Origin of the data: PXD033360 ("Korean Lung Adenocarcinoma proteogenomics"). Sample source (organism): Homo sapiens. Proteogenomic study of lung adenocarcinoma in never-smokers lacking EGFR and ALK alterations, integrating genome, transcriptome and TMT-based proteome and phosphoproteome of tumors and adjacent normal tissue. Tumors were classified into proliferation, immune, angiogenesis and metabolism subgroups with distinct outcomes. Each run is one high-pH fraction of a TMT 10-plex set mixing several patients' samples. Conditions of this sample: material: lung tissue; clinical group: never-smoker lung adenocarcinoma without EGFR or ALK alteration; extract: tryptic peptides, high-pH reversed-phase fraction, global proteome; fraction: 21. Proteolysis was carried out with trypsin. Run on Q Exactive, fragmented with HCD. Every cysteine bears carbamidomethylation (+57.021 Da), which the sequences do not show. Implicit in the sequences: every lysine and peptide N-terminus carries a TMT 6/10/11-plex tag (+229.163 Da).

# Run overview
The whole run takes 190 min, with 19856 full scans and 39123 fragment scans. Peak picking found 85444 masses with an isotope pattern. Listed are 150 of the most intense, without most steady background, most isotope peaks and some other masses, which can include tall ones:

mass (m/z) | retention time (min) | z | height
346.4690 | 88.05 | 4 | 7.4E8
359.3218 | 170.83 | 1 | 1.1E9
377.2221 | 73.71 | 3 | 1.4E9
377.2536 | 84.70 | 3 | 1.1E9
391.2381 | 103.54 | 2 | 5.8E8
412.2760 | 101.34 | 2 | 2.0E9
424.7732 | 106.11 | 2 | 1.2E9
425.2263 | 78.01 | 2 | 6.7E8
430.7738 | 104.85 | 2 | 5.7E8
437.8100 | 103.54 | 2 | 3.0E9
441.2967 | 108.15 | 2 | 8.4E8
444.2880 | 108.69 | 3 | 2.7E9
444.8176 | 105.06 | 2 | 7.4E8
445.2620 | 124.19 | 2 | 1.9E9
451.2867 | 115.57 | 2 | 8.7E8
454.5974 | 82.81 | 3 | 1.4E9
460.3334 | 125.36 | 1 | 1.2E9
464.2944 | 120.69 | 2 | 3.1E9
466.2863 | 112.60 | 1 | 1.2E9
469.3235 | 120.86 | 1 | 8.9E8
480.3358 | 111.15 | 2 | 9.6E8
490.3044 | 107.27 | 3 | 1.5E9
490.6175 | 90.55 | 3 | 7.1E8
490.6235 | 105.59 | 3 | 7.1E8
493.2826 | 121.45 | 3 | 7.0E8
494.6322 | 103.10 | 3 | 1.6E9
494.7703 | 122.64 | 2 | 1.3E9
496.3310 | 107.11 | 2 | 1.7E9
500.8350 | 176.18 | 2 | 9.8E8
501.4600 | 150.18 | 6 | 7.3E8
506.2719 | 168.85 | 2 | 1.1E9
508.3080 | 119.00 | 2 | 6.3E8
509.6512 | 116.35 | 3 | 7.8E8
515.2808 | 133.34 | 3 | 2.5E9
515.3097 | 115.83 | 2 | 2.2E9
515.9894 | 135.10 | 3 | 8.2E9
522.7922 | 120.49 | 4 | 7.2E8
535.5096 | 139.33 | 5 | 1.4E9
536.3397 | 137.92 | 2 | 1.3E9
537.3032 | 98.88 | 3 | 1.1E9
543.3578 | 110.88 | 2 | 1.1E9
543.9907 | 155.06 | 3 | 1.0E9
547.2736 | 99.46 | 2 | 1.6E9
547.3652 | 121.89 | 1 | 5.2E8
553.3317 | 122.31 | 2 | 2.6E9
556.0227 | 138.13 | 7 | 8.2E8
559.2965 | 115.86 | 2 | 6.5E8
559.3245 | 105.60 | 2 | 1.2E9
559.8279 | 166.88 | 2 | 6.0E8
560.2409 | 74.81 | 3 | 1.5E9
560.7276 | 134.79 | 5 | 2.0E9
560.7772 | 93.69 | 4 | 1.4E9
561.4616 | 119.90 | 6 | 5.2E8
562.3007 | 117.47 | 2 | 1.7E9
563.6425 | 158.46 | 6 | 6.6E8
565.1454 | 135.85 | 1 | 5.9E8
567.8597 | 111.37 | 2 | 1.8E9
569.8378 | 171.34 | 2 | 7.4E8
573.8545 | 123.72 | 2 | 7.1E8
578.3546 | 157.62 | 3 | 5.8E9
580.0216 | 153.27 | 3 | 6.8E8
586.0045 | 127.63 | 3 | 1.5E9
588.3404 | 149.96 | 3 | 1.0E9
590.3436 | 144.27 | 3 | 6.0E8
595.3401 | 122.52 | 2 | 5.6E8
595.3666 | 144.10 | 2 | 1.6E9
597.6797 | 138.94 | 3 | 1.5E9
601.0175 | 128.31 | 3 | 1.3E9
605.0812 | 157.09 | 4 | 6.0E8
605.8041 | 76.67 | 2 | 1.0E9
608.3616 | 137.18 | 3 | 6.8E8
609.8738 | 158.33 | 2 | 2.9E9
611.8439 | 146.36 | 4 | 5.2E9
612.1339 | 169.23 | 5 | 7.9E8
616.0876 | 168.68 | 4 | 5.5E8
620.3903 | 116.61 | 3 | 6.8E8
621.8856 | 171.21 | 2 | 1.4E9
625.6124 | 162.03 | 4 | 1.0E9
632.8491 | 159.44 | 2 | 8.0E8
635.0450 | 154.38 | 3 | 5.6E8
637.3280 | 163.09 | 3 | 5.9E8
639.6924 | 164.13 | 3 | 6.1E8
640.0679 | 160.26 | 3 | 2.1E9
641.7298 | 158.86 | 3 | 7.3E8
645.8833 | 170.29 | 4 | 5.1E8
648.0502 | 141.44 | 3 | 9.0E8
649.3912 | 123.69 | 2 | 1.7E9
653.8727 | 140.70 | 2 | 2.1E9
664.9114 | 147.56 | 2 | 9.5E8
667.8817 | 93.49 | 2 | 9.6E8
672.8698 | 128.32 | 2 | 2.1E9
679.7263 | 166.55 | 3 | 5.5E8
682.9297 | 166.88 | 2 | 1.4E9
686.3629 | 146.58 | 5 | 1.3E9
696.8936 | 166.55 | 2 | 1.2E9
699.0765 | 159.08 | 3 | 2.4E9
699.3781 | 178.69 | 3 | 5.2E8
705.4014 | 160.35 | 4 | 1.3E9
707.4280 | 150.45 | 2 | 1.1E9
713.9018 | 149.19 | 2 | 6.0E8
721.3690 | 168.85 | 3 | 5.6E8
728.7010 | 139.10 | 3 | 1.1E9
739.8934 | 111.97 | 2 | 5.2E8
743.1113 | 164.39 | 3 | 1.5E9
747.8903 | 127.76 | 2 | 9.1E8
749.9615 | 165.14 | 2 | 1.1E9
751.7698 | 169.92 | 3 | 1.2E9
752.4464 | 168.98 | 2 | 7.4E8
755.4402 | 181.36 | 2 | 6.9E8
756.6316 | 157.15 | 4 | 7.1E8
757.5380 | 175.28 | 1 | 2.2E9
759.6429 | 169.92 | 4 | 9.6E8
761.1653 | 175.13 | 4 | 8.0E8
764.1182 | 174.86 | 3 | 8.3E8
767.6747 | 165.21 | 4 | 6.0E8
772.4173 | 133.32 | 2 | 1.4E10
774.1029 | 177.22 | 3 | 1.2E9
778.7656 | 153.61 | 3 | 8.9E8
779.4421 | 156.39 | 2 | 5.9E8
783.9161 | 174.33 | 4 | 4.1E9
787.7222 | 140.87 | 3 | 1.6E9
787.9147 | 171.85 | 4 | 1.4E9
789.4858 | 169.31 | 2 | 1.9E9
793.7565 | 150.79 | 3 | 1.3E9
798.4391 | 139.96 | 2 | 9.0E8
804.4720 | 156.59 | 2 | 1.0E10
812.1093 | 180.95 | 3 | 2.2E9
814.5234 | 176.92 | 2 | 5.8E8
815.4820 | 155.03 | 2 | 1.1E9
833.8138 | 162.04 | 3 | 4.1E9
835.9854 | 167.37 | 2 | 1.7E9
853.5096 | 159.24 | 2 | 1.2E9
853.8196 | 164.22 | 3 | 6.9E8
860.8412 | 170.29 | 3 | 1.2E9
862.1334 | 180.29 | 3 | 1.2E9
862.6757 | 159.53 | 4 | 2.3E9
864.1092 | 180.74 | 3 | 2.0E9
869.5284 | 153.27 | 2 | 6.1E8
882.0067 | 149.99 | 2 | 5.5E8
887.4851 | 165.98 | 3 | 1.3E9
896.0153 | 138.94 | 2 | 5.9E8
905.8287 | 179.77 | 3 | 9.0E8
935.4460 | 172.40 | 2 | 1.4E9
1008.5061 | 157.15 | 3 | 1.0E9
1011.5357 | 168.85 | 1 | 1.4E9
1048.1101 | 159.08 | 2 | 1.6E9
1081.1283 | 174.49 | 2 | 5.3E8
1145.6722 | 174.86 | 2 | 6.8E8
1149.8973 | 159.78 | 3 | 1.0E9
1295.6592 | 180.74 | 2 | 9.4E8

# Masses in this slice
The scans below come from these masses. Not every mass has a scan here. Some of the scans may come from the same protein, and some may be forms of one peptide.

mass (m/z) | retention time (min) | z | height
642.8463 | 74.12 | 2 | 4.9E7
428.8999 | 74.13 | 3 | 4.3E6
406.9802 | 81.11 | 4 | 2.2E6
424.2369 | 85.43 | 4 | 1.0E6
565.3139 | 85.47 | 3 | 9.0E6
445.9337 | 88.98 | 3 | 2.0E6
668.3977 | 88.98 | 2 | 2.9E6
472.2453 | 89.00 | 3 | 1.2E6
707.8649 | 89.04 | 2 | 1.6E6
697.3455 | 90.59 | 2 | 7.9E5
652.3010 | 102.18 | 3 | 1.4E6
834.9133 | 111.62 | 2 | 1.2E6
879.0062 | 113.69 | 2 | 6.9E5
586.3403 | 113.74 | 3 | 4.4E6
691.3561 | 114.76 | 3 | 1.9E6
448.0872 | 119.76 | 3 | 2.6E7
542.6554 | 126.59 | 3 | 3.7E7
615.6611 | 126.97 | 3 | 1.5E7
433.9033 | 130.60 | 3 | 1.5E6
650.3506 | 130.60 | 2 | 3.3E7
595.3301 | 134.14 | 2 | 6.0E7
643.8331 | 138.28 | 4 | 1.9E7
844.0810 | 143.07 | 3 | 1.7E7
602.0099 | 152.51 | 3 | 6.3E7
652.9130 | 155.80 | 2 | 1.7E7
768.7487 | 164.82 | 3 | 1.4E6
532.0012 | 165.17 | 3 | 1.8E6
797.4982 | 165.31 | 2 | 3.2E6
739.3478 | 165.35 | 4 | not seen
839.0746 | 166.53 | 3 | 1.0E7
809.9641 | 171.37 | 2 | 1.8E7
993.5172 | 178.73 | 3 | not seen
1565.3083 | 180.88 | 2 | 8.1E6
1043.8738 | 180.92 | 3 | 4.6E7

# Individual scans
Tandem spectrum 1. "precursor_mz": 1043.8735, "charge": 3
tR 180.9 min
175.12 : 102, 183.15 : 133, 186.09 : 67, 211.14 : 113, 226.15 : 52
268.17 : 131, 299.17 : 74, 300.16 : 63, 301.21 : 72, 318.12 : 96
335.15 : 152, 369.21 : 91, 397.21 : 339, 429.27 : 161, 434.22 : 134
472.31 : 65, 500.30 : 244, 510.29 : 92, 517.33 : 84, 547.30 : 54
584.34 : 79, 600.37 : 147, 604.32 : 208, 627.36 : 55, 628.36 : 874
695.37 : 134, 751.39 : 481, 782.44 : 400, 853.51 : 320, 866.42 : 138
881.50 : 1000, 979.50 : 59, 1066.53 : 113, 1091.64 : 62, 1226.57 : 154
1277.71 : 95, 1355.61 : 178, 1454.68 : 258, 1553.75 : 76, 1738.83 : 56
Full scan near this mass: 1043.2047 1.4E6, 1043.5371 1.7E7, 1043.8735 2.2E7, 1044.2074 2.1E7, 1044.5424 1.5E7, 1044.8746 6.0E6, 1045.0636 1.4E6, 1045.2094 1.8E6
Suggested sequence: AQAQPGVPLGELGQVVECSLDFGLVCR selected as M+1
Reliability: 99%
Peak identities: 881.50 [b7]; 628.36 [b4]; 751.39 [y6]; 782.44 [b6]; 397.21 [int(PLGE)]; 853.51 [a7]; 1454.68 [y12]; 500.30 [b3]; 604.32 [y5]; 1355.61 [y11]; 429.27 [b2]; 1226.57 [y10]; 335.15 [y2]; 600.37 [a4]; 866.42 [y7]; 434.22 [y3]; 183.15 [int(PL-CO)]; 268.17 [int(PLG)]; 1066.53 [y9]; 211.14 [int(PL)]; 175.12 [y1]; 318.12 [y2-NH3]; 1277.71 [b11]; 510.29 [int(PLGEL)]; 1553.75 [y13]; 299.17 [int(LGQ)]; 301.21 [b1]; 186.09 [int(GQ)]; 472.31 [a3]; 300.16 [int(LGE)]; 1091.64 [b9]; 979.50 [y8]; 1738.83 [y15]; 547.30 [y4]

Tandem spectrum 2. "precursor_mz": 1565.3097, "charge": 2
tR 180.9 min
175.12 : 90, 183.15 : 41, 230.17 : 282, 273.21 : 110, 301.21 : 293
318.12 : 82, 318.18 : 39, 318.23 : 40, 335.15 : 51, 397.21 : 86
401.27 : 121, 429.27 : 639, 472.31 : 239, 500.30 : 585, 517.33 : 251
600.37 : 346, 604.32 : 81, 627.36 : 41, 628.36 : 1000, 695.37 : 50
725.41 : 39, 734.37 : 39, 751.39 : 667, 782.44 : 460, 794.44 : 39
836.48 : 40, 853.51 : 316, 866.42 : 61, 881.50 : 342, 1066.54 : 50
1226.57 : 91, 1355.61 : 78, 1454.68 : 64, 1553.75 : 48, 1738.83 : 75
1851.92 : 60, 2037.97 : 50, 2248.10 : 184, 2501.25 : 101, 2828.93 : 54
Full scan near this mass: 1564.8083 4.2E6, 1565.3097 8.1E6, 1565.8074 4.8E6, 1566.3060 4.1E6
Suggested sequence: AQAQPGVPLGELGQVVECSLDFGLVCR selected as M+1
Reliability: 99%
Peak identities: 628.36 [b4]; 751.39 [y6]; 429.27 [b2]; 500.30 [b3]; 782.44 [b6]; 600.37 [a4]; 881.50 [b7]; 853.51 [a7]; 301.21 [b1]; 230.17 [intact tag]; 472.31 [a3]; 2248.10 [y20]; 401.27 [a2]; 273.21 [a1]; 2501.25 [y23]; 1226.57 [y10]; 175.12 [y1]; 397.21 [int(PLGE)]; 318.12 [y2-NH3]; 604.32 [y5]; 1355.61 [y11]; 1738.83 [y15]; 1454.68 [y12]; 866.42 [y7]; 1851.92 [y16]; 335.15 [y2]; 2037.97 [y18]; 1066.54 [y9]; 1553.75 [y13]; 734.37 [y6-NH3]; 318.18 [int(FGL)]; 725.41 [b5]

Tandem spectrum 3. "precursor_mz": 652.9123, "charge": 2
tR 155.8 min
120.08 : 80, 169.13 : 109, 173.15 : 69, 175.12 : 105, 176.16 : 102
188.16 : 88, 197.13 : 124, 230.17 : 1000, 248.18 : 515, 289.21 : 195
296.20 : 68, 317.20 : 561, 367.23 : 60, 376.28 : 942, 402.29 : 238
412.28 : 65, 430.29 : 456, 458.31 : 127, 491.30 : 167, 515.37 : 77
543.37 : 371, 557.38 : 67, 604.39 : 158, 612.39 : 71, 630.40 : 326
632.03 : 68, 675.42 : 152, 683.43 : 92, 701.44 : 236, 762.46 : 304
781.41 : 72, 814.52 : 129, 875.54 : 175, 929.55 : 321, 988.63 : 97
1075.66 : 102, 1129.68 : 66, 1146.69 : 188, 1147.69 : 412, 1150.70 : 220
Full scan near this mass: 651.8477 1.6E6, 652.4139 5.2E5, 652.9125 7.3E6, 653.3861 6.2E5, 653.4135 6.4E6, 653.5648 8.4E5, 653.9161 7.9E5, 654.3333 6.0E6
Suggested sequence: SILSALDK
Reliability: 99%
Peak identities: 230.17 [intact tag]; 376.28 [y1]; 317.20 [b1]; 430.29 [b2]; 543.37 [b3]; 630.40 [b4]; 929.55 [b7]; 762.46 [y5]; 402.29 [a2]; 701.44 [b5]; 289.21 [a1]; 875.54 [y6]; 491.30 [y2]; 604.39 [y3]; 675.42 [y4]; 814.52 [b6]; 988.63 [y7]; 683.43 [b5-H2O]; 515.37 [a3]; 612.39 [b4-H2O]; 412.28 [b2-H2O]

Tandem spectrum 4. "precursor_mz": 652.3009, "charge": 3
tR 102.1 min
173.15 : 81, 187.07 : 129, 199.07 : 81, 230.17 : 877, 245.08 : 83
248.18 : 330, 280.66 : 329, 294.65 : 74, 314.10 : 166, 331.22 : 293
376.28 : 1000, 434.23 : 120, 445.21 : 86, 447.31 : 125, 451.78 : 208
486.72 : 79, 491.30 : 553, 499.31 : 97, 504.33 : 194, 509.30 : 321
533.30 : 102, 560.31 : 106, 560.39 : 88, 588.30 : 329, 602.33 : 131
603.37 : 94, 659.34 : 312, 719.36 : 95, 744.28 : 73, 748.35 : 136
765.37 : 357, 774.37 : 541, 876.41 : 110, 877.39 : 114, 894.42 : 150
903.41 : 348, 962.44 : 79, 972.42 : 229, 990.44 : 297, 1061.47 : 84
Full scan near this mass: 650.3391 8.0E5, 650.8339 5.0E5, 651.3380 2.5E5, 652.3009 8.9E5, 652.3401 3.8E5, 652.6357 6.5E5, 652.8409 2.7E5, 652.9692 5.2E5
Suggested sequence: no reliable match

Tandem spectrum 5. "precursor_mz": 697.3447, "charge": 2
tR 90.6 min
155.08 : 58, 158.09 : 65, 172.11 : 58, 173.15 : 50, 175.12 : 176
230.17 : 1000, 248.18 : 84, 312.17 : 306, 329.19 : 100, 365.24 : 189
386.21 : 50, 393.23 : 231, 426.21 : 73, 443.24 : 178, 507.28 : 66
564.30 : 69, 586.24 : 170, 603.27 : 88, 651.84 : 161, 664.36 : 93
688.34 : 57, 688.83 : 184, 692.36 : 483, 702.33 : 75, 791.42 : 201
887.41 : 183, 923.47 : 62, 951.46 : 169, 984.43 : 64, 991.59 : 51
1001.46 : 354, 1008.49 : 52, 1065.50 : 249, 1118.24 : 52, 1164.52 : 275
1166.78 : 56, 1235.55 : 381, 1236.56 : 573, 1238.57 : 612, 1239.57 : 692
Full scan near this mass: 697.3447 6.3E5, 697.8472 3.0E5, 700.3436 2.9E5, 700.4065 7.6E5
Suggested sequence: YNGQVCGGPGR
Reliability: 99%
Peak identities: 230.17 [intact tag]; 692.36 [b4]; 1001.46 [y10]; 312.17 [y3-NH3]; 1065.50 [b8]; 393.23 [b1]; 791.42 [b5]; 365.24 [a1]; 688.83 [prec-NH3 2+]; 887.41 [y9]; 443.24 [y5]; 175.12 [y1]; 586.24 [y6-NH3]; 951.46 [b6]; 329.19 [y3]; 664.36 [a4]; 603.27 [y6]; 702.33 [y7]; 426.21 [y5-NH3]; 564.30 [b3]; 507.28 [b2]; 158.09 [y1-NH3]; 984.43 [y10-NH3]; 923.47 [a6]; 155.08 [int(GP)]; 688.34 [prec-H2O 2+]; 1008.49 [b7]; 386.21 [y4]

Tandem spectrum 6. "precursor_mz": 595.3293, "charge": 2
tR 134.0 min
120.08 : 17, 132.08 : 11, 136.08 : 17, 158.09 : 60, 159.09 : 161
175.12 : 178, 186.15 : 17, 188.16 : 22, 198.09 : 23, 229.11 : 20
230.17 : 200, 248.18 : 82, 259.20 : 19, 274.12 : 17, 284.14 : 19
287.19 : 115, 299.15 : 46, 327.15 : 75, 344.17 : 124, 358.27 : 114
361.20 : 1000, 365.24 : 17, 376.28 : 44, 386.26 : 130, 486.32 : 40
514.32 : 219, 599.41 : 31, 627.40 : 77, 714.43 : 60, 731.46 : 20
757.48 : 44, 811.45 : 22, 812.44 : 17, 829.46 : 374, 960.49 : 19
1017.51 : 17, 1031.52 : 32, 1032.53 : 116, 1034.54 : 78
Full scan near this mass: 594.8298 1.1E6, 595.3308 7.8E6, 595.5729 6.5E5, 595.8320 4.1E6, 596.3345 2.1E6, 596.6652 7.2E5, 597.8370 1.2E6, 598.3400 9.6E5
Suggested sequence: GVQLSDWR
Reliability: 99%
Peak identities: 361.20 [y2]; 829.46 [b6]; 514.32 [b3]; 230.17 [intact tag]; 175.12 [y1]; 159.09 [Imm-W]; 386.26 [b2]; 344.17 [y2-NH3]; 287.19 [b1]; 358.27 [a2]; 627.40 [b4]; 158.09 [y1-NH3]; 714.43 [b5]; 486.32 [a3]; 599.41 [a4]; 811.45 [b6-H2O]; 259.20 [a1]; 812.44 [b6-NH3]

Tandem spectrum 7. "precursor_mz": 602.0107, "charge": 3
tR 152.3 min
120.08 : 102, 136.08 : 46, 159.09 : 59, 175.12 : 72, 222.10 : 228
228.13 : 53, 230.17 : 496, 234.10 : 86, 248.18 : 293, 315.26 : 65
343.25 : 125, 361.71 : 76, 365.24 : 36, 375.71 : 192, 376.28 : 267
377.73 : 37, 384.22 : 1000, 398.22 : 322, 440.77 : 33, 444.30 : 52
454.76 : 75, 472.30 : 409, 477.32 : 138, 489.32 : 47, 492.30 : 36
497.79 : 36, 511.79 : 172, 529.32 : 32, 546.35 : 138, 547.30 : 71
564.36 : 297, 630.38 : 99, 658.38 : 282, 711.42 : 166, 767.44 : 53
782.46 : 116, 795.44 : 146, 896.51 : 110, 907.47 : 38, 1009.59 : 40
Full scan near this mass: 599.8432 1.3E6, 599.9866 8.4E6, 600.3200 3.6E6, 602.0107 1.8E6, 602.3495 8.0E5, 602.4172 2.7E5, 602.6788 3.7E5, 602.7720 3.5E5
Suggested sequence: IEWHLNAFSTK
Reliability: 99%
Peak identities: 230.17 [intact tag]; 472.30 [b2]; 398.22 [b4 2+]; 564.36 [y3]; 658.38 [b3]; 376.28 [y1]; 511.79 [b6 2+]; 711.42 [y4]; 795.44 [b4]; 546.35 [y3-H2O]; 477.32 [y2]; 343.25 [b1]; 782.46 [y5]; 896.51 [y6]; 120.08 [Imm-F]; 630.38 [a3]; 454.76 [b5 2+]; 547.30 [b7 2+]; 315.26 [a1]; 159.09 [Imm-W]; 767.44 [a4]; 228.13 [int(LN)]; 444.30 [a2]; 1009.59 [y7]

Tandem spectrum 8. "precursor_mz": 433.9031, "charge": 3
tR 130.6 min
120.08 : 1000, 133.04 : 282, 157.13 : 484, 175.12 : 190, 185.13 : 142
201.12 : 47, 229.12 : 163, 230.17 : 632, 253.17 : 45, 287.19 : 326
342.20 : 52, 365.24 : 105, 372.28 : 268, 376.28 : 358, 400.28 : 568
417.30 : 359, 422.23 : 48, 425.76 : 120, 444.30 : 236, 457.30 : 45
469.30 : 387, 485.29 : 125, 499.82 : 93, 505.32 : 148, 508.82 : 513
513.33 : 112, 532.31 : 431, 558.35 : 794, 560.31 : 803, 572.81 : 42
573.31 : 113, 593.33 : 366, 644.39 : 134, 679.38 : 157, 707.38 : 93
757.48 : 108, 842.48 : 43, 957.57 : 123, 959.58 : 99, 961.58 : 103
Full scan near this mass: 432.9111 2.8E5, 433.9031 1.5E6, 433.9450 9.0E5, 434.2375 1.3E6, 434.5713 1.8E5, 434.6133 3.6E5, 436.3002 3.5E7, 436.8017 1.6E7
Suggested sequence: GLCFCGK
Reliability: 90%
Peak identities: 120.08 [Imm-F]; 560.31 [b3]; 230.17 [intact tag]; 400.28 [b2]; 532.31 [a3]; 593.33 [y3]; 376.28 [y1]; 287.19 [b1]; 133.04 [Imm-C(cam)]; 372.28 [a2]; 679.38 [a4]; 707.38 [b4]

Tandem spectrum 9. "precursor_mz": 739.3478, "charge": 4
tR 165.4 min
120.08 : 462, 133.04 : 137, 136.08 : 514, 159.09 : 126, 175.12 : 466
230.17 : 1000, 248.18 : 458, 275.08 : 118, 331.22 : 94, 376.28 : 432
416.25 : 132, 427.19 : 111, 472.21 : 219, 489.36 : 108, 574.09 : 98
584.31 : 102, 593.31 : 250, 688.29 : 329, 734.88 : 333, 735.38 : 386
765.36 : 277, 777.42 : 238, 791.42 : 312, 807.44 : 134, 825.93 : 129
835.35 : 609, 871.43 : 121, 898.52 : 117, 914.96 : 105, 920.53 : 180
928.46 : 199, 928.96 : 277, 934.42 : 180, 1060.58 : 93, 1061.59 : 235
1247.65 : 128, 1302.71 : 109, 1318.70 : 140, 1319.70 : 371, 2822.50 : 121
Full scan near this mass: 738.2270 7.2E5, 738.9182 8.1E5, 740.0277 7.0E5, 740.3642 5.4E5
Suggested sequence: TFDGDVFRFPGLCNYVFSEHCR selected as M+2
Reliability: 85%
Runners-up: TFDGDVFRFPGLCN(deam)YVFSEHCR selected as M+1 (15%)
A deamidated peptide is hard to tell from a heavier isotope of the unmodified one.
Peak identities for the first candidate: 230.17 [intact tag]; 835.35 [y6]; 136.08 [Imm-Y]; 175.12 [y1]; 120.08 [Imm-F]; 735.38 [b11 2+ isotope]; 734.88 [b11 2+]; 688.29 [y5]; 791.42 [b12 2+]; 765.36 [b5]; 928.96 [b14 2+ isotope]; 593.31 [b3]; 472.21 [y3]; 928.46 [b14 2+]; 934.42 [y7]; 133.04 [Imm-C(cam)]; 871.43 [b13 2+]; 275.08 [int(CN)]; 584.31 [b8 2+]; 331.22 [b1]

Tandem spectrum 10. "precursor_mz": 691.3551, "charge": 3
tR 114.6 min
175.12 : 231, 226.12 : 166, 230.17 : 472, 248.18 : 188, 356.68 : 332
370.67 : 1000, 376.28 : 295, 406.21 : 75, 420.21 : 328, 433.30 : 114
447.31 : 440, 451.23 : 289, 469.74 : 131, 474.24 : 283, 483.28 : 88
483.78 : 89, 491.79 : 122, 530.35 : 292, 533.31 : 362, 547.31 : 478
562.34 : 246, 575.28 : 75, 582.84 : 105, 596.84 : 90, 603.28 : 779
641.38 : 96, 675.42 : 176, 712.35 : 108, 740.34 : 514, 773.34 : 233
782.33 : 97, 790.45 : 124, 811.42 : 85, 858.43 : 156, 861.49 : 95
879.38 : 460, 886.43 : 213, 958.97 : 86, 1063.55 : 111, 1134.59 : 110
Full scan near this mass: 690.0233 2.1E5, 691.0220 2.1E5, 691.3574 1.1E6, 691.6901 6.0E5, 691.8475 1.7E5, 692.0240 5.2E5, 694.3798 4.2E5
Suggested sequence: EDEHVVASDADLDAK
Reliability: 99%
Peak identities: 370.67 [b4 2+]; 603.28 [b3]; 740.34 [b4]; 230.17 [intact tag]; 447.31 [y2]; 420.21 [b5 2+]; 376.28 [y1]; 474.24 [b2]; 562.34 [y3]; 675.42 [y4]; 469.74 [b6 2+]; 790.45 [y5]; 1063.55 [y8]; 1134.59 [y9]; 712.35 [a4]; 861.49 [y6]; 575.28 [a3]

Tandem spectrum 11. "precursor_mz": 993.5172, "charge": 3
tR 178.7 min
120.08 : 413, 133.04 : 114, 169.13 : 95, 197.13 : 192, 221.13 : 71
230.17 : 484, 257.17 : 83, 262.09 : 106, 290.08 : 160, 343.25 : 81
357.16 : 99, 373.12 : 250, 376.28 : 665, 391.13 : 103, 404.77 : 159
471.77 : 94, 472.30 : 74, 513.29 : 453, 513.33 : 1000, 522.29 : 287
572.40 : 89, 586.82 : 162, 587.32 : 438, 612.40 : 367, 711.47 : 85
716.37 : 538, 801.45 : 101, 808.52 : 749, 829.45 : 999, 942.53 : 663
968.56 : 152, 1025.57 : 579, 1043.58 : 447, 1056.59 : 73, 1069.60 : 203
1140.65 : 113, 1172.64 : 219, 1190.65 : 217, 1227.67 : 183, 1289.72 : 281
Suggested sequence: IEDELITFVCETASATCPVVHK selected as M+1
Reliability: 99%
Peak identities: 513.33 [y2]; 829.45 [b5]; 808.52 [y5]; 376.28 [y1]; 942.53 [b6]; 1025.57 [b7-H2O]; 716.37 [b4]; 230.17 [intact tag]; 1043.58 [b7]; 587.32 [b3]; 120.08 [Imm-F]; 612.40 [y3]; 1289.72 [b9]; 373.12 [int(CET-H2O)]; 1172.64 [b8-H2O]; 1190.65 [b8]; 1069.60 [y7]; 197.13 [int(PV)]; 1227.67 [y9]; 290.08 [int(CE)]; 404.77 [y5 2+]; 968.56 [y6]; 133.04 [Imm-C(cam)]; 1140.65 [y8]; 262.09 [int(TC)]; 391.13 [int(CET)]; 801.45 [a5]; 357.16 [int(CPV)]; 169.13 [int(PV-CO)]; 711.47 [y4]; 257.17 [y2 2+]; 343.25 [b1]; 472.30 [b2]

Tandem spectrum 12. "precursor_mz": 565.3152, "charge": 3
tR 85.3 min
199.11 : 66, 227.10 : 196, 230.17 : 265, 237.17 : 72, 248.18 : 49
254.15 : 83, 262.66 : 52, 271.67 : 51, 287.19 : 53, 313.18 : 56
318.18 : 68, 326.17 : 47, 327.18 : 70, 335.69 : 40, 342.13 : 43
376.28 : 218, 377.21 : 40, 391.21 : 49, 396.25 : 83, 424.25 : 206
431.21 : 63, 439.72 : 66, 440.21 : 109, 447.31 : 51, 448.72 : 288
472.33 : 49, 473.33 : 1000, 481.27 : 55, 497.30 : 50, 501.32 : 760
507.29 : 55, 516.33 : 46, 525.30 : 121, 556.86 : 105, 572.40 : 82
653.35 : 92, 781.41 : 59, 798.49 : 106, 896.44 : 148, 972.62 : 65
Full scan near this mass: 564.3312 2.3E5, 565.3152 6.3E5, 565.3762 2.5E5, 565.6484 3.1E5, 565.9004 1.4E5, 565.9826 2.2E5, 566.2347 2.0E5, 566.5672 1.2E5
Suggested sequence: GHTQQDPEVPK
Reliability: 99%
Peak identities: 473.33 [y2]; 448.72 [b6 2+]; 230.17 [intact tag]; 376.28 [y1]; 424.25 [b2]; 227.10 [int(PE)]; 896.44 [b6]; 525.30 [b3]; 440.21 [b6-NH3 2+]; 798.49 [y5]; 653.35 [b4]; 254.15 [b3-H2O 2+]; 396.25 [a2]; 572.40 [y3]; 237.17 [y2 2+]; 327.18 [b4 2+]; 318.18 [b4-H2O 2+]; 439.72 [b6-H2O 2+]; 199.11 [int(PE-CO)]; 781.41 [b5]; 507.29 [b3-H2O]; 287.19 [b1]; 497.30 [a3]; 391.21 [b5 2+]; 326.17 [int(PEV)]; 342.13 [int(DPE)]

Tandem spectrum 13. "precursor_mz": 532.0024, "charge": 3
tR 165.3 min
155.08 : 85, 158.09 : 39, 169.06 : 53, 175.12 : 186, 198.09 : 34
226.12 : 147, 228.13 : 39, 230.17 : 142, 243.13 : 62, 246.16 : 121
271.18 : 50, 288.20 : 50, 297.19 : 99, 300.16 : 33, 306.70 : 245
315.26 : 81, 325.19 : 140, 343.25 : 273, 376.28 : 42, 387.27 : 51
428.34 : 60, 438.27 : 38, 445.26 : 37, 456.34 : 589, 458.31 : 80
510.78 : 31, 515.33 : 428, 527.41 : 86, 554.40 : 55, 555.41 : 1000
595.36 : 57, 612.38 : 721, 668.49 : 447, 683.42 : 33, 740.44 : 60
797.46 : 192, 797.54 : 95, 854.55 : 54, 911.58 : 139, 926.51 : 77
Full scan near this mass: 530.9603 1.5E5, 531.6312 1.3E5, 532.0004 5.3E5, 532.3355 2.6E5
Suggested sequence: LLVLEGGAPGAVLR
Reliability: 99%
Peak identities: 555.41 [b3]; 612.38 [y6]; 456.34 [b2]; 668.49 [b4]; 515.33 [y5]; 343.25 [b1]; 306.70 [y6 2+]; 797.46 [y9]; 175.12 [y1]; 226.12 [int(GAP)]; 230.17 [intact tag]; 325.19 [int(PGAV)]; 911.58 [b7]; 797.54 [b5]; 527.41 [a3]; 155.08 [int(PG)]; 315.26 [a1]; 458.31 [y4]; 926.51 [y10]; 243.13 [int(LE)]; 428.34 [a2]; 740.44 [y8]; 595.36 [y6-NH3]; 854.55 [b6]; 387.27 [y3]; 288.20 [y2]; 271.18 [y2-NH3]; 158.09 [y1-NH3]; 228.13 [int(GAV)]; 438.27 [int(PGAVL)]; 300.16 [int(LEG)]; 683.42 [y7]

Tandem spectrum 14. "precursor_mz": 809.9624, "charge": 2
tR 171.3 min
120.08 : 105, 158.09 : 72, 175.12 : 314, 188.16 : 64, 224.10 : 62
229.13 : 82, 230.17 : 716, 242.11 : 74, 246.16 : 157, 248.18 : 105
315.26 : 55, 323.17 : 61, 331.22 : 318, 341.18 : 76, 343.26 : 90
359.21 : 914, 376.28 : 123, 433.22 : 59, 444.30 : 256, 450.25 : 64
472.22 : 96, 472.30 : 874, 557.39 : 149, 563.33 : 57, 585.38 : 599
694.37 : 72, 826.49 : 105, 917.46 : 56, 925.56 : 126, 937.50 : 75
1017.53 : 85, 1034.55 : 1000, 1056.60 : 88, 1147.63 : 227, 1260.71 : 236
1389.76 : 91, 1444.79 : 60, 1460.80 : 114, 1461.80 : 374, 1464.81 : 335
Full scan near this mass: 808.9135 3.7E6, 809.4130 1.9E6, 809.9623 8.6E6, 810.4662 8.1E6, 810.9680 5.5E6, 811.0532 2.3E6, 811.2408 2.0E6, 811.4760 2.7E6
Suggested sequence: ELLPGSVMLGFAR
Reliability: 99%
Peak identities: 1034.55 [y10]; 359.21 [b1]; 472.30 [b2]; 230.17 [intact tag]; 585.38 [b3]; 331.22 [a1]; 175.12 [y1]; 444.30 [a2]; 1260.71 [y12]; 1147.63 [y11]; 246.16 [y2]; 557.39 [a3]; 925.56 [b7]; 120.08 [Imm-F]; 826.49 [b6]; 472.22 [int(PGSVM)]; 1056.60 [b8]; 1017.53 [y10-NH3]; 229.13 [y2-NH3]; 341.18 [int(PGSV)]; 937.50 [y9]; 242.11 [int(PGS)]; 694.37 [y6]; 158.09 [y1-NH3]; 450.25 [y4]; 224.10 [int(PGS-H2O)]; 433.22 [y4-NH3]; 563.33 [y5]

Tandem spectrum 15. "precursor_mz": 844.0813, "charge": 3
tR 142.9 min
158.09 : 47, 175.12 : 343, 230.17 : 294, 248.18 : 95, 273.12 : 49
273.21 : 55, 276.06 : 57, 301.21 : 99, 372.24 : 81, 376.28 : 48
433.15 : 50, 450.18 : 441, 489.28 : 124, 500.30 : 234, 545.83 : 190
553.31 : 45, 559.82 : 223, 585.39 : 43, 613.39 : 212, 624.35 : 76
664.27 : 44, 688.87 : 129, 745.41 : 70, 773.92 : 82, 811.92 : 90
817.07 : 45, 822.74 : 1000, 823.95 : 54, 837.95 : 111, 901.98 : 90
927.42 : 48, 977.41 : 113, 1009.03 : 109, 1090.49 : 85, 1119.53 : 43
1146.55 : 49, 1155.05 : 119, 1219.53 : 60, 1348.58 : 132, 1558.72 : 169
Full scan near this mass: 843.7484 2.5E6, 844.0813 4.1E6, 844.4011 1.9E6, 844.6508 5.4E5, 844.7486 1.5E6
Suggested sequence: AAQLPDM(ox)PLEELGQQVDCDR
Reliability: 90%
Peak identities: 822.74 [prec-CH4SO 3+]; 450.18 [y3]; 175.12 [y1]; 230.17 [intact tag]; 500.30 [b3]; 613.39 [b4]; 1558.72 [y13]; 1348.58 [y11]; 977.41 [y8]; 301.21 [b1]; 1090.49 [y9]; 372.24 [b2]; 1219.53 [y10]; 276.06 [int(DC)]; 273.21 [a1]; 433.15 [y3-NH3]; 273.12 [y2-NH3]; 158.09 [y1-NH3]; 664.27 [y5]; 585.39 [a4]

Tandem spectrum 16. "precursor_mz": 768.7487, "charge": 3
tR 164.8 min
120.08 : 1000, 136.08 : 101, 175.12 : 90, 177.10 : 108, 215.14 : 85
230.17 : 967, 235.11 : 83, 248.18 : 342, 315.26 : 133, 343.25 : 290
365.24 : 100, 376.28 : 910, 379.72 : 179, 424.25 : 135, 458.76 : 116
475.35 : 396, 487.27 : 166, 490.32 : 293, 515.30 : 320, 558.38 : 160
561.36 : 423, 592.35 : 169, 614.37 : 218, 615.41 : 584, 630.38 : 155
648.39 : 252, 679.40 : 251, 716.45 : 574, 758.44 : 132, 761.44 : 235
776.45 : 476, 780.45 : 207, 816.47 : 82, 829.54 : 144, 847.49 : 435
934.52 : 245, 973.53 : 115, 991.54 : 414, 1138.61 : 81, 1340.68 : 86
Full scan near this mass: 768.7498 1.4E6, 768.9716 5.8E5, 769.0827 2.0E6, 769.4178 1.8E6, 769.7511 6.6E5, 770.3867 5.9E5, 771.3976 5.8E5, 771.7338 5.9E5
Suggested sequence: IFASQASGFSDALTGM(ox)VK
Reliability: 99%
Peak identities: 120.08 [Imm-F]; 230.17 [intact tag]; 376.28 [y1]; 615.41 [y4-CH4SO]; 716.45 [y5-CH4SO]; 776.45 [b5]; 847.49 [b6]; 561.36 [b3]; 991.54 [b8]; 475.35 [y2]; 490.32 [b2]; 343.25 [b1]; 648.39 [b4]; 679.40 [y4]; 934.52 [b7]; 780.45 [y5]; 558.38 [y3-CH4SO]; 630.38 [b4-H2O]; 829.54 [y6-CH4SO]; 315.26 [a1]; 758.44 [b5-H2O]; 973.53 [b8-H2O]; 1340.68 [b11]; 215.14 [int(LT)]; 235.11 [int(FS)]; 1138.61 [b9]

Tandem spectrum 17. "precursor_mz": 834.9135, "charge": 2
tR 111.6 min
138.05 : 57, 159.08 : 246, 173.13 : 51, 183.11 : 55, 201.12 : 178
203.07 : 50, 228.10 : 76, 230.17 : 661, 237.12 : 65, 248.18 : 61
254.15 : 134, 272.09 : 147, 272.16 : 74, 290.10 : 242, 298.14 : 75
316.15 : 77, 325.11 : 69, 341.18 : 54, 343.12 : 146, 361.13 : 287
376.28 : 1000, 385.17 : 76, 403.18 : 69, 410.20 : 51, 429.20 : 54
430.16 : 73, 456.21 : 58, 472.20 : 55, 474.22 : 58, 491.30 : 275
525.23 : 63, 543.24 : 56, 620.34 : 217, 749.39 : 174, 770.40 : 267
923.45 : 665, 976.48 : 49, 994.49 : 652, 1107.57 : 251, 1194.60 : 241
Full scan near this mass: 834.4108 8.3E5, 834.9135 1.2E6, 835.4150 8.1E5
Suggested sequence: unassigned

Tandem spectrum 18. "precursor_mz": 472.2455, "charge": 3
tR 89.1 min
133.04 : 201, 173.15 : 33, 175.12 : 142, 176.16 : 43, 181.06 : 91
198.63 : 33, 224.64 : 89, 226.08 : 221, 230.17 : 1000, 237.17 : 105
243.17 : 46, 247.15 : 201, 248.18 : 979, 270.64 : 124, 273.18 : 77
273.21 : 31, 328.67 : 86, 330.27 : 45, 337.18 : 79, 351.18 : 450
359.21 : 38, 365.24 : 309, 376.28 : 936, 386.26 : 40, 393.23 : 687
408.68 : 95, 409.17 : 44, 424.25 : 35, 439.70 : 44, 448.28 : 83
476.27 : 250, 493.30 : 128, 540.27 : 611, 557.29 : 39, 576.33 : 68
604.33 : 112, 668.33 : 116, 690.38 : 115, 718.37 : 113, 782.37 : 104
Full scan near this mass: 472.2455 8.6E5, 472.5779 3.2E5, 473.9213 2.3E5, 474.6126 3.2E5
Suggested sequence: YM(ox)QNCPK
Reliability: 99%
Peak identities: 230.17 [intact tag]; 376.28 [y1]; 393.23 [b1]; 540.27 [b2]; 365.24 [a1]; 476.27 [b2-CH4SO]; 133.04 [Imm-C(cam)]; 668.33 [b3]; 718.37 [b4-CH4SO]; 604.33 [b3-CH4SO]; 237.17 [y2 2+]; 782.37 [b4]

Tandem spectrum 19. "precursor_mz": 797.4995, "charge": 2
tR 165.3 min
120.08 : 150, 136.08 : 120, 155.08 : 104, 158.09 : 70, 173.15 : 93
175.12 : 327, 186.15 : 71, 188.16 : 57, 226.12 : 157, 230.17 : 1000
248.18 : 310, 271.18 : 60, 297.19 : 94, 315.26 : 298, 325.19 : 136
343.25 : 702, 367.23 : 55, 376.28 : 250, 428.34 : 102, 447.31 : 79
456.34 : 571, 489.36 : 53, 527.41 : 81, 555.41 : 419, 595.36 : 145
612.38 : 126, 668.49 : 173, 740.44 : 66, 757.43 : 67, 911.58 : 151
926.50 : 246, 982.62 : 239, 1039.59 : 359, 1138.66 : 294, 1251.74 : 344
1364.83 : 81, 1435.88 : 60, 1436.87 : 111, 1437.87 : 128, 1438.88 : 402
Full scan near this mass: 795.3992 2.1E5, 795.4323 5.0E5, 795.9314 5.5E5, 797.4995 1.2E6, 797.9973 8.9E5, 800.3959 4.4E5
The same neutral mass as scan 13, at another charge and at about the same time. Recurring here: that scan's b2, b3, b4, b7, y1, y6, y8 and y10.
Suggested sequence: LLVLEGGAPGAVLR
Reliability: 99%
Peak identities: 230.17 [intact tag]; 343.25 [b1]; 456.34 [b2]; 555.41 [b3]; 1039.59 [y11]; 1251.74 [y13]; 175.12 [y1]; 315.26 [a1]; 1138.66 [y12]; 926.50 [y10]; 982.62 [b8]; 668.49 [b4]; 226.12 [int(GAP)]; 911.58 [b7]; 595.36 [y6-NH3]; 325.19 [int(PGAV)]; 612.38 [y6]; 155.08 [int(PG)]; 428.34 [a2]; 527.41 [a3]; 158.09 [y1-NH3]; 740.44 [y8]; 271.18 [y2-NH3]

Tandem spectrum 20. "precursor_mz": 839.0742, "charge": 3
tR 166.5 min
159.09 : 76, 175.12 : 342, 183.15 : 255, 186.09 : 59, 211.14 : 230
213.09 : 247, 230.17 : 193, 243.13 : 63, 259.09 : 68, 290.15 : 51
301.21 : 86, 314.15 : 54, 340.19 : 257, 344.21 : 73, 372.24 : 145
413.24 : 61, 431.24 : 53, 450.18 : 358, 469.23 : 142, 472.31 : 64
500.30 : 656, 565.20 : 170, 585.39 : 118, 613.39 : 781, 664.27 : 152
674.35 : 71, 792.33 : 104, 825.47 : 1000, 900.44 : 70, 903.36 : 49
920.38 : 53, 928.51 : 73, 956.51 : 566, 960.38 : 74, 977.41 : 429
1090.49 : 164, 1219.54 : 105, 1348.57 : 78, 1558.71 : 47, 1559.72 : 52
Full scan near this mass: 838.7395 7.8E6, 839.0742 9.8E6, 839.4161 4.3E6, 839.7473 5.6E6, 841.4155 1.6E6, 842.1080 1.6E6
Suggested sequence: AAQLPDMPLEELGQQVDCDR selected as M+1
Reliability: 99%
Peak identities: 825.47 [b6]; 613.39 [b4]; 500.30 [b3]; 956.51 [b7]; 977.41 [y8]; 450.18 [y3]; 175.12 [y1]; 340.19 [int(PLE)]; 183.15 [int(LP-CO)]; 213.09 [int(PD)]; 211.14 [int(LP)]; 230.17 [intact tag]; 565.20 [y4]; 1090.49 [y9]; 664.27 [y5]; 372.24 [b2]; 469.23 [int(PLEE)]; 585.39 [a4]; 1219.54 [y10]; 792.33 [y6]; 301.21 [b1]; 1348.57 [y11]; 960.38 [y8-NH3]; 928.51 [a7]; 259.09 [int(EE)]; 472.31 [a3]; 243.13 [int(LE)]; 186.09 [int(GQ)]; 314.15 [int(GQQ)]; 920.38 [y7]; 1559.72 [y13 isotope]; 290.15 [y2]; 903.36 [y7-NH3]; 1558.71 [y13]

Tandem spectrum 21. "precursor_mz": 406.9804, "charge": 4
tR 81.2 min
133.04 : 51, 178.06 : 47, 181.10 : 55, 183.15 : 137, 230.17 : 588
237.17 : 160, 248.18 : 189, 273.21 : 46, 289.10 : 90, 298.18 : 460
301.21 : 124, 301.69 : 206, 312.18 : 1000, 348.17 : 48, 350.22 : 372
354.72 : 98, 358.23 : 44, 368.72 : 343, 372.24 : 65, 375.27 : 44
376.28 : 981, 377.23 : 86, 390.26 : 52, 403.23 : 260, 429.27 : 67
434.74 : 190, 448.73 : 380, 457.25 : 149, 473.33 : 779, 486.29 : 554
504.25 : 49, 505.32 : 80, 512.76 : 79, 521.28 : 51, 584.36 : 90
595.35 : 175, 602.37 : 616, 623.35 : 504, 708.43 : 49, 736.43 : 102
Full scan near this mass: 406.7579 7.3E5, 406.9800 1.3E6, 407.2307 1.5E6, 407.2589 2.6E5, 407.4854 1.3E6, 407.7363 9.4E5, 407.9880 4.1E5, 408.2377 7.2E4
Suggested sequence: AAGGHLCQQPK
Reliability: 99%
Peak identities: 312.18 [b5 2+]; 376.28 [y1]; 473.33 [y2]; 230.17 [intact tag]; 486.29 [b4]; 623.35 [b5]; 448.73 [b7 2+]; 368.72 [b6 2+]; 595.35 [a5]; 237.17 [y2 2+]; 301.21 [b1]; 736.43 [b6]; 584.36 [y3-NH3]; 289.10 [int(CQ)]; 512.76 [b8 2+]; 429.27 [b3]; 372.24 [b2]; 133.04 [Imm-C(cam)]; 504.25 [b8-NH3 2+]; 708.43 [a6]; 273.21 [a1]

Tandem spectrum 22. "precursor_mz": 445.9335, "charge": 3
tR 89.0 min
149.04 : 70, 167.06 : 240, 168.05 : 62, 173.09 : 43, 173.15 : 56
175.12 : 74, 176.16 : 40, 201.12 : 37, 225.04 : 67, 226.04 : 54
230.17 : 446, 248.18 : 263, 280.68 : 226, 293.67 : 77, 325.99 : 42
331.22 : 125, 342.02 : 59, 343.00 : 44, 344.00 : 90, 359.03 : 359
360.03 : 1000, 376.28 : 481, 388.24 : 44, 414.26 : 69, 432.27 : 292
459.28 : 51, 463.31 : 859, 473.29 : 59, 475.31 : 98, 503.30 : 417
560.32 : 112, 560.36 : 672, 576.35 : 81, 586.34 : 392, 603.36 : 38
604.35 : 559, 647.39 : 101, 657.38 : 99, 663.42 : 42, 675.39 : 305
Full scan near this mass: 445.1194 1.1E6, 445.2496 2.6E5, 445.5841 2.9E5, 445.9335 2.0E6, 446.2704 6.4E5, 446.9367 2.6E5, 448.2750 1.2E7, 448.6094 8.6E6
Suggested sequence: TTATATPSK
Reliability: 99%
Peak identities: 463.31 [y2]; 560.36 [y3]; 604.35 [b4]; 376.28 [y1]; 230.17 [intact tag]; 503.30 [b3]; 586.34 [b4-H2O]; 675.39 [b5]; 432.27 [b2]; 280.68 [y3 2+]; 331.22 [b1]; 647.39 [a5]; 657.38 [b5-H2O]; 475.31 [a3]; 576.35 [a4]; 414.26 [b2-H2O]; 173.09 [int(TA)]

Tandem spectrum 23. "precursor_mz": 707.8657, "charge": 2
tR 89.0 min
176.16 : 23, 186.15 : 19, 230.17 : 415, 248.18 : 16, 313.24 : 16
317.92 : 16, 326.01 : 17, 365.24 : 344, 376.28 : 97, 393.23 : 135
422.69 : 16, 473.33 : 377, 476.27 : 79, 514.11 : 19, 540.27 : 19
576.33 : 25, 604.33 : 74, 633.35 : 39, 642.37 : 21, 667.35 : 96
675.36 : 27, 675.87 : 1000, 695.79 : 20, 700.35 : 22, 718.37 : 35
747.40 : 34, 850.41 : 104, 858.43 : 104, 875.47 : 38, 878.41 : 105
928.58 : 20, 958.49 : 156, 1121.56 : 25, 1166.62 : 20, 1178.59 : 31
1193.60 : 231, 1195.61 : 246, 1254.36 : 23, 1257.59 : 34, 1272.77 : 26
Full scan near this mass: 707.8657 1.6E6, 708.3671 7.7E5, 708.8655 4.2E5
The same neutral mass as scan 18, at another charge and at about the same time. Recurring here: that scan's b1, b2 and y1.
Suggested sequence: YM(ox)QNCPK
Reliability: 99%
Peak identities: 675.87 [prec-CH4SO 2+]; 230.17 [intact tag]; 473.33 [y2]; 365.24 [a1]; 958.49 [y6-CH4SO]; 393.23 [b1]; 878.41 [b5-CH4SO]; 858.43 [y5-NH3]; 376.28 [y1]; 476.27 [b2-CH4SO]; 604.33 [b3-CH4SO]; 875.47 [y5]; 718.37 [b4-CH4SO]; 747.40 [y4]; 540.27 [b2]

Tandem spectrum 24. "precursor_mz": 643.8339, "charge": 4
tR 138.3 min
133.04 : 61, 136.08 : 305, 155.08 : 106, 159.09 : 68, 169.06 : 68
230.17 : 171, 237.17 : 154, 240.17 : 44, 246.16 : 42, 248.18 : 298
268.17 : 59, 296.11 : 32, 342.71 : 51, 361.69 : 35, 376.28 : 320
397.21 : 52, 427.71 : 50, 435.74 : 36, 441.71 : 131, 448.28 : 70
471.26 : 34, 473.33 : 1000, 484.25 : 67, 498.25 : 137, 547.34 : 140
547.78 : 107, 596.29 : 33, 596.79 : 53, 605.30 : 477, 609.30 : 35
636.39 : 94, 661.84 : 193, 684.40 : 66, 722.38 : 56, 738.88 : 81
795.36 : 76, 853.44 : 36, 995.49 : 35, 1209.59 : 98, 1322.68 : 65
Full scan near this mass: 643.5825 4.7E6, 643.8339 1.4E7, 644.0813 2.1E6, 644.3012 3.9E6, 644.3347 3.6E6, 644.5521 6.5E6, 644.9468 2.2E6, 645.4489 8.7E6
Suggested sequence: NPSGHCLVDLPGLEGCYPK selected as M+1
Reliability: 99%
Peak identities: 473.33 [y2]; 605.30 [b9 2+]; 376.28 [y1]; 136.08 [Imm-Y]; 661.84 [b10 2+]; 230.17 [intact tag]; 237.17 [y2 2+]; 498.25 [b7 2+]; 441.71 [b6 2+]; 547.78 [b8 2+]; 155.08 [int(PG)]; 1209.59 [b9]; 636.39 [y3]; 738.88 [b12 2+]; 1322.68 [b10]; 133.04 [Imm-C(cam)]; 268.17 [int(LPG)]; 722.38 [b5]; 596.79 [b9-NH3 2+]; 397.21 [int(PGLE)]; 853.44 [y5]; 995.49 [b7]; 361.69 [b5 2+]; 596.29 [b9-H2O 2+]

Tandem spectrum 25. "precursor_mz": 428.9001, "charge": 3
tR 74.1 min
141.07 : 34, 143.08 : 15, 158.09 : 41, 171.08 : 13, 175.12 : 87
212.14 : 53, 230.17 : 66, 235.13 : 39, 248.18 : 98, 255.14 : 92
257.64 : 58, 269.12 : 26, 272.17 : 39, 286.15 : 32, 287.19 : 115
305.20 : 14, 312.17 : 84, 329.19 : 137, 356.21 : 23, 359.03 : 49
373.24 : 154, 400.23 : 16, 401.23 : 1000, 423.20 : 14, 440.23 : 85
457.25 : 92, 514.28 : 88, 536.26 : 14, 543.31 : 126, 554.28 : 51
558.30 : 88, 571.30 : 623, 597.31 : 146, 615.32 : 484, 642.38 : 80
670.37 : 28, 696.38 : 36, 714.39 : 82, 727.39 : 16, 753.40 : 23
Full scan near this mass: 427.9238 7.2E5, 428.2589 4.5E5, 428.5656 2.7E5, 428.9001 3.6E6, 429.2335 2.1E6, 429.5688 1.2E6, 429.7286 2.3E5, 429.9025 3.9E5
Suggested sequence: GNP(ox)GVGTQGPR
Reliability: 90%
Peak identities: 401.23 [b2]; 571.30 [b4]; 615.32 [y6]; 373.24 [a2]; 597.31 [y6-H2O]; 329.19 [y3]; 543.31 [a4]; 287.19 [b1]; 255.14 [y2-NH3]; 457.25 [y4]; 558.30 [y5]; 514.28 [b3]; 175.12 [y1]; 440.23 [y4-NH3]; 312.17 [y3-NH3]; 714.39 [y7]; 642.38 [a5]; 230.17 [intact tag]; 554.28 [b4-NH3]; 158.09 [y1-NH3]; 272.17 [y2]; 696.38 [y7-H2O]; 670.37 [b5]; 753.40 [y8-H2O]; 727.39 [b6]; 143.08 [int(P(ox)G-CO)]; 171.08 [int(P(ox)G)]

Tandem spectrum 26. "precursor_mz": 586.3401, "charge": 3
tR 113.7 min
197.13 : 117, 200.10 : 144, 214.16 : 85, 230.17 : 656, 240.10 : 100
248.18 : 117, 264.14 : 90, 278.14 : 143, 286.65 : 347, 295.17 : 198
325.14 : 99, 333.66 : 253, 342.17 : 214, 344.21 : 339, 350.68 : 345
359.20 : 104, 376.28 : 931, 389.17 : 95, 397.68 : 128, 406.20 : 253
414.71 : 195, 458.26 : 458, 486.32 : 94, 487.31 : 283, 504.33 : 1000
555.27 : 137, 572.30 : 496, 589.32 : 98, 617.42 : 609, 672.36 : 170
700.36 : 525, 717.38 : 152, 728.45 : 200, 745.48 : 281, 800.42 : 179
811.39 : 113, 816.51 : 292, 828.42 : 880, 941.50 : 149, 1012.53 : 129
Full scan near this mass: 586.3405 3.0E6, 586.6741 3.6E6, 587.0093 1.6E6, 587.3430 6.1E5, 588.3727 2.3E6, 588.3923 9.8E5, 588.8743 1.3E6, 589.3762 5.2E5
Suggested sequence: NNNQQLAQLQK
Reliability: 99%
Peak identities: 504.33 [y2]; 376.28 [y1]; 828.42 [b5]; 230.17 [intact tag]; 617.42 [y3]; 700.36 [b4]; 572.30 [b3]; 458.26 [b2]; 344.21 [b1]; 816.51 [y5]; 487.31 [y2-NH3]; 745.48 [y4]; 728.45 [y4-NH3]; 800.42 [a5]; 672.36 [a4]; 941.50 [b6]; 200.10 [int(AQ)]; 555.27 [b3-NH3]; 1012.53 [b7]; 811.39 [b5-NH3]; 486.32 [y2-H2O]

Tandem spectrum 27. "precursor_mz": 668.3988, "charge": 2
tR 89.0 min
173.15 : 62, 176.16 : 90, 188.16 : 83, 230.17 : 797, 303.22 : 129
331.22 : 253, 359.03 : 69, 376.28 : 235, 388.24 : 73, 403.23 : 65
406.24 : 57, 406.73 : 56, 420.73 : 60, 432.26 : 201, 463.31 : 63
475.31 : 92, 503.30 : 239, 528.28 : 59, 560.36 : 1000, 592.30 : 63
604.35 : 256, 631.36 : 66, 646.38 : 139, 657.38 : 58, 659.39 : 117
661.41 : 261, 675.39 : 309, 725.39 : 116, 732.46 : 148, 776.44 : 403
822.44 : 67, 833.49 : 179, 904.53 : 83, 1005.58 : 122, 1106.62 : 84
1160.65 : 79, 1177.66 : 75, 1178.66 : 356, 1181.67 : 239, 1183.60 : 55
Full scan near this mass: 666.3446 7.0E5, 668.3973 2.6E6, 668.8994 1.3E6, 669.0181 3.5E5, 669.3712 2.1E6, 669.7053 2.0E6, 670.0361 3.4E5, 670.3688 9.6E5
Same neutral mass as scan 22, at another charge and at about the same time. The peaks in common include scan 22's b1, b2, b3, b4, b5, y1, y2 and y3.
Suggested sequence: TTATATPSK
Reliability: 99%
Peak identities: 560.36 [y3]; 230.17 [intact tag]; 776.44 [b6]; 675.39 [b5]; 661.41 [y4]; 604.35 [b4]; 331.22 [b1]; 503.30 [b3]; 376.28 [y1]; 432.26 [b2]; 833.49 [y6]; 303.22 [a1]; 1005.58 [y8]; 659.39 [prec-H2O 2+]; 475.31 [a3]; 904.53 [y7]; 463.31 [y2]; 657.38 [b5-H2O]

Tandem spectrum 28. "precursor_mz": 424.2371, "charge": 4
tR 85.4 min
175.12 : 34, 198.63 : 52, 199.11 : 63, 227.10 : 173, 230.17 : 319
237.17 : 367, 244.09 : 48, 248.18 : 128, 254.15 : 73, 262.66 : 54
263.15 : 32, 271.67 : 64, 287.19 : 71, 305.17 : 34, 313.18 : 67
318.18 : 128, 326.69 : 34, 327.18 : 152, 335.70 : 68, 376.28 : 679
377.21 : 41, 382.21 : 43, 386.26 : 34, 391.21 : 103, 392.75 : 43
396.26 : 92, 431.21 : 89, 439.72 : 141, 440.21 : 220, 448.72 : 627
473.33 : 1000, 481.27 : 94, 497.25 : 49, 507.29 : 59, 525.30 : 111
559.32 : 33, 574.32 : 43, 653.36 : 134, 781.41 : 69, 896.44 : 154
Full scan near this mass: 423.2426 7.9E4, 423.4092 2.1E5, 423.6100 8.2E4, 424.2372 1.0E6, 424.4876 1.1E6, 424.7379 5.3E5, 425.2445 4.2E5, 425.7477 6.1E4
The same neutral mass as scan 12, in a different charge state and at about the same time. Shared peaks include that scan's b4 2+, b5, b5 2+, b6, b6 2+, y1, y2 and y2 2+.
Suggested sequence: GHTQQDPEVPK
Reliability: 99%
Peak identities: 473.33 [y2]; 376.28 [y1]; 448.72 [b6 2+]; 237.17 [y2 2+]; 230.17 [intact tag]; 440.21 [b6-NH3 2+]; 227.10 [int(PE)]; 896.44 [b6]; 327.18 [b4 2+]; 439.72 [b6-H2O 2+]; 653.36 [b4]; 318.18 [b4-H2O 2+]; 525.30 [b3]; 391.21 [b5 2+]; 396.26 [a2]; 254.15 [b3-H2O 2+]; 287.19 [b1]; 781.41 [b5]; 199.11 [int(PE-CO)]; 507.29 [b3-H2O]; 497.25 [b7 2+]; 244.09 [int(QD)]; 382.21 [b5-H2O 2+]; 263.15 [b3 2+]

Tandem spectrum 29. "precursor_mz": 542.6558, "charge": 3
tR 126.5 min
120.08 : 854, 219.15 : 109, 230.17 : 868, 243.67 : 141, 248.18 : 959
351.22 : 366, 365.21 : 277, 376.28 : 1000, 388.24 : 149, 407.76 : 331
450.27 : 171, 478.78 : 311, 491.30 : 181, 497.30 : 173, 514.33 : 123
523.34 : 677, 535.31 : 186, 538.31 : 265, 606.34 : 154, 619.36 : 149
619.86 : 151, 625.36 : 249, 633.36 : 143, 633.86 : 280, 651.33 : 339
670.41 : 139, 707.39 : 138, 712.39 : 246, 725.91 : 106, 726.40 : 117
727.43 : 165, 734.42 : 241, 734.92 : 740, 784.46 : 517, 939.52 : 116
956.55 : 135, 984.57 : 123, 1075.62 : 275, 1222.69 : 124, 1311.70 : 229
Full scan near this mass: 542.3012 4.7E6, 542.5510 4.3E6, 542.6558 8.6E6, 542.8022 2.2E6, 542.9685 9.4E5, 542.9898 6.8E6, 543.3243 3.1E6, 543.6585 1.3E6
Suggested sequence: RQQSLGGFFK
Reliability: 99%
Peak identities: 376.28 [y1]; 230.17 [intact tag]; 120.08 [Imm-F]; 523.34 [y2]; 784.46 [y5]; 478.78 [b7 2+]; 365.21 [b4 2+]; 625.36 [b3-NH3]; 712.39 [b4-NH3]; 497.30 [b2-NH3]; 450.27 [b6 2+]; 727.43 [y4]; 670.41 [y3]; 956.55 [b7]; 1222.69 [y9-H2O]; 984.57 [y7]; 514.33 [b2]; 939.52 [b7-NH3]

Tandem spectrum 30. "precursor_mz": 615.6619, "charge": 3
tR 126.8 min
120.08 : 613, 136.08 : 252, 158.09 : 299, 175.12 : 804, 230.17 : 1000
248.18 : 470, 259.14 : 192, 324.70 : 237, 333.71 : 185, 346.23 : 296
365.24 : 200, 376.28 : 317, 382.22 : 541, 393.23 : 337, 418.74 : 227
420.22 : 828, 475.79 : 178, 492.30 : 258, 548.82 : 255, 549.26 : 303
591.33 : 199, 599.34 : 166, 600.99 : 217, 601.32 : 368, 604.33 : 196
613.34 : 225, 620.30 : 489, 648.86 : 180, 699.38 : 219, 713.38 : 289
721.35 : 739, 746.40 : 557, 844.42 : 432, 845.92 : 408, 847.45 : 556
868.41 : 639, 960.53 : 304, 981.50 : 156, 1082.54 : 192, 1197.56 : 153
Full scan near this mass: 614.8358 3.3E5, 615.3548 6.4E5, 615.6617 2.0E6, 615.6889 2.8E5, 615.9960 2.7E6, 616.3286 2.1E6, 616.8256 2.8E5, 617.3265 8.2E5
Suggested sequence: YVRDTLFTAESGTR
Reliability: 99%
Peak identities: 230.17 [intact tag]; 420.22 [y4]; 175.12 [y1]; 721.35 [y7]; 868.41 [y8]; 120.08 [Imm-F]; 746.40 [b4-NH3]; 847.45 [b5-NH3]; 382.22 [b4 2+]; 620.30 [y6]; 393.23 [b1]; 960.53 [b6-NH3]; 549.26 [y5]; 158.09 [y1-NH3]; 713.38 [b10 2+]; 492.30 [b2]; 136.08 [Imm-Y]; 324.70 [b3 2+]; 613.34 [b8 2+]; 365.24 [a1]; 604.33 [b8-H2O 2+]; 259.14 [y2-NH3]; 1082.54 [y10]; 648.86 [b9 2+]; 981.50 [y9]; 1197.56 [y11]

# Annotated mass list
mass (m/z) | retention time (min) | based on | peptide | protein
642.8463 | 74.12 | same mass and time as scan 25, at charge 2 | GNP(ox)GVGTQGPR | COL14A1
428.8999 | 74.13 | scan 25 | GNP(ox)GVGTQGPR | COL14A1
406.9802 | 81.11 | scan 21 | AAGGHLCQQPK | MUC5B
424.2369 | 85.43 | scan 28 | GHTQQDPEVPK | IFI35
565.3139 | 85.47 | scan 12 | GHTQQDPEVPK | IFI35
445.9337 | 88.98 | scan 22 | TTATATPSK | MUC5B
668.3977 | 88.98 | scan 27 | TTATATPSK | MUC5B
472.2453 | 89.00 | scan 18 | YM(ox)QNCPK | MUC5B
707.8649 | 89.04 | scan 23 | YM(ox)QNCPK | MUC5B
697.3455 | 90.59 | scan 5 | YNGQVCGGPGR | ITGB2
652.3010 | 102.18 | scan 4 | not assigned | -
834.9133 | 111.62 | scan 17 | not assigned | -
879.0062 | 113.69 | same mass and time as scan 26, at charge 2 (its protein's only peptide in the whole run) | NNNQQLAQLQK | NCKAP1 (rests on one peptide)
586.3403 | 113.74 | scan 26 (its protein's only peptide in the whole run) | NNNQQLAQLQK | NCKAP1 (rests on one peptide)
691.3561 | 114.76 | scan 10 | EDEHVVASDADLDAK | ICA1
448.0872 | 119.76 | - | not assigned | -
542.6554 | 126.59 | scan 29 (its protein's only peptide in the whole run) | RQQSLGGFFK | BCAS1 (rests on one peptide)
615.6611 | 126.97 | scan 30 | YVRDTLFTAESGTR | COL14A1
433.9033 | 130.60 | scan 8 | GLCFCGK | ITGB2
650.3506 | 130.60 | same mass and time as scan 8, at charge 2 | GLCFCGK | ITGB2
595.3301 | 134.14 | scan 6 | GVQLSDWR | MUC5B
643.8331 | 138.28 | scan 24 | NPSGHCLVDLPGLEGCYPK selected as M+1 | MUC5B
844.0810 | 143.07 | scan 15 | AAQLPDM(ox)PLEELGQQVDCDR | MUC5B
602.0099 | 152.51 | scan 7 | IEWHLNAFSTK | COL14A1
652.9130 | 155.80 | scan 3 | SILSALDK | ICA1
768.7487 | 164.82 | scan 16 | IFASQASGFSDALTGM(ox)VK | COL14A1
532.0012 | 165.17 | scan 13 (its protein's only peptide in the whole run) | LLVLEGGAPGAVLR | GASK1B (rests on one peptide)
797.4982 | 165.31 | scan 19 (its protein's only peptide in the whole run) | LLVLEGGAPGAVLR | GASK1B (rests on one peptide)
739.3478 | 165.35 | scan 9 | TFDGDVFRFPGLCNYVFSEHCR selected as M+2 | MUC5B
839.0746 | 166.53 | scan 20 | AAQLPDMPLEELGQQVDCDR selected as M+1 | MUC5B
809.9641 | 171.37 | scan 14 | ELLPGSVMLGFAR | IFI35
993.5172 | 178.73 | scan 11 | IEDELITFVCETASATCPVVHK selected as M+1 | COL14A1
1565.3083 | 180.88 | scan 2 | AQAQPGVPLGELGQVVECSLDFGLVCR selected as M+1 | MUC5B
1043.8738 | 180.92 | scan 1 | AQAQPGVPLGELGQVVECSLDFGLVCR selected as M+1 | MUC5B

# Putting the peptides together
- Scans 1, 2, 6, 9, 15, 18, 20, 21, 22, 23, 24 and 27: 8 peptides of Mucin-5B (MUC5B, Q9HC84). These scans cover residues 87-108, 677-684, 691-697, 1181-1199, 1382-1401, 1535-1545, 2282-2290 and 4176-4202 of its 5762 residues.
- Scans 3 and 10: 2 peptides of Islet cell autoantigen 1 (ICA1, Q05084). These scans cover residues 45-59 and 324-331 of its 483 residues.
- Scans 5 and 8: 2 peptides of Integrin beta-2 (ITGB2, P05107). These scans cover residues 544-561 of its 769 residues.
- Scans 7, 11, 16, 25 and 30: 5 peptides of Collagen alpha-1(XIV) chain (COL14A1, Q05707). These scans cover residues 208-218, 899-916, 1118-1131, 1201-1222 and 1702-1712 of its 1796 residues.
- Scans 12, 14 and 28: 2 peptides of Interferon-induced 35 kDa protein (IFI35, P80217). These scans cover residues 54-64 and 173-185 of its 286 residues.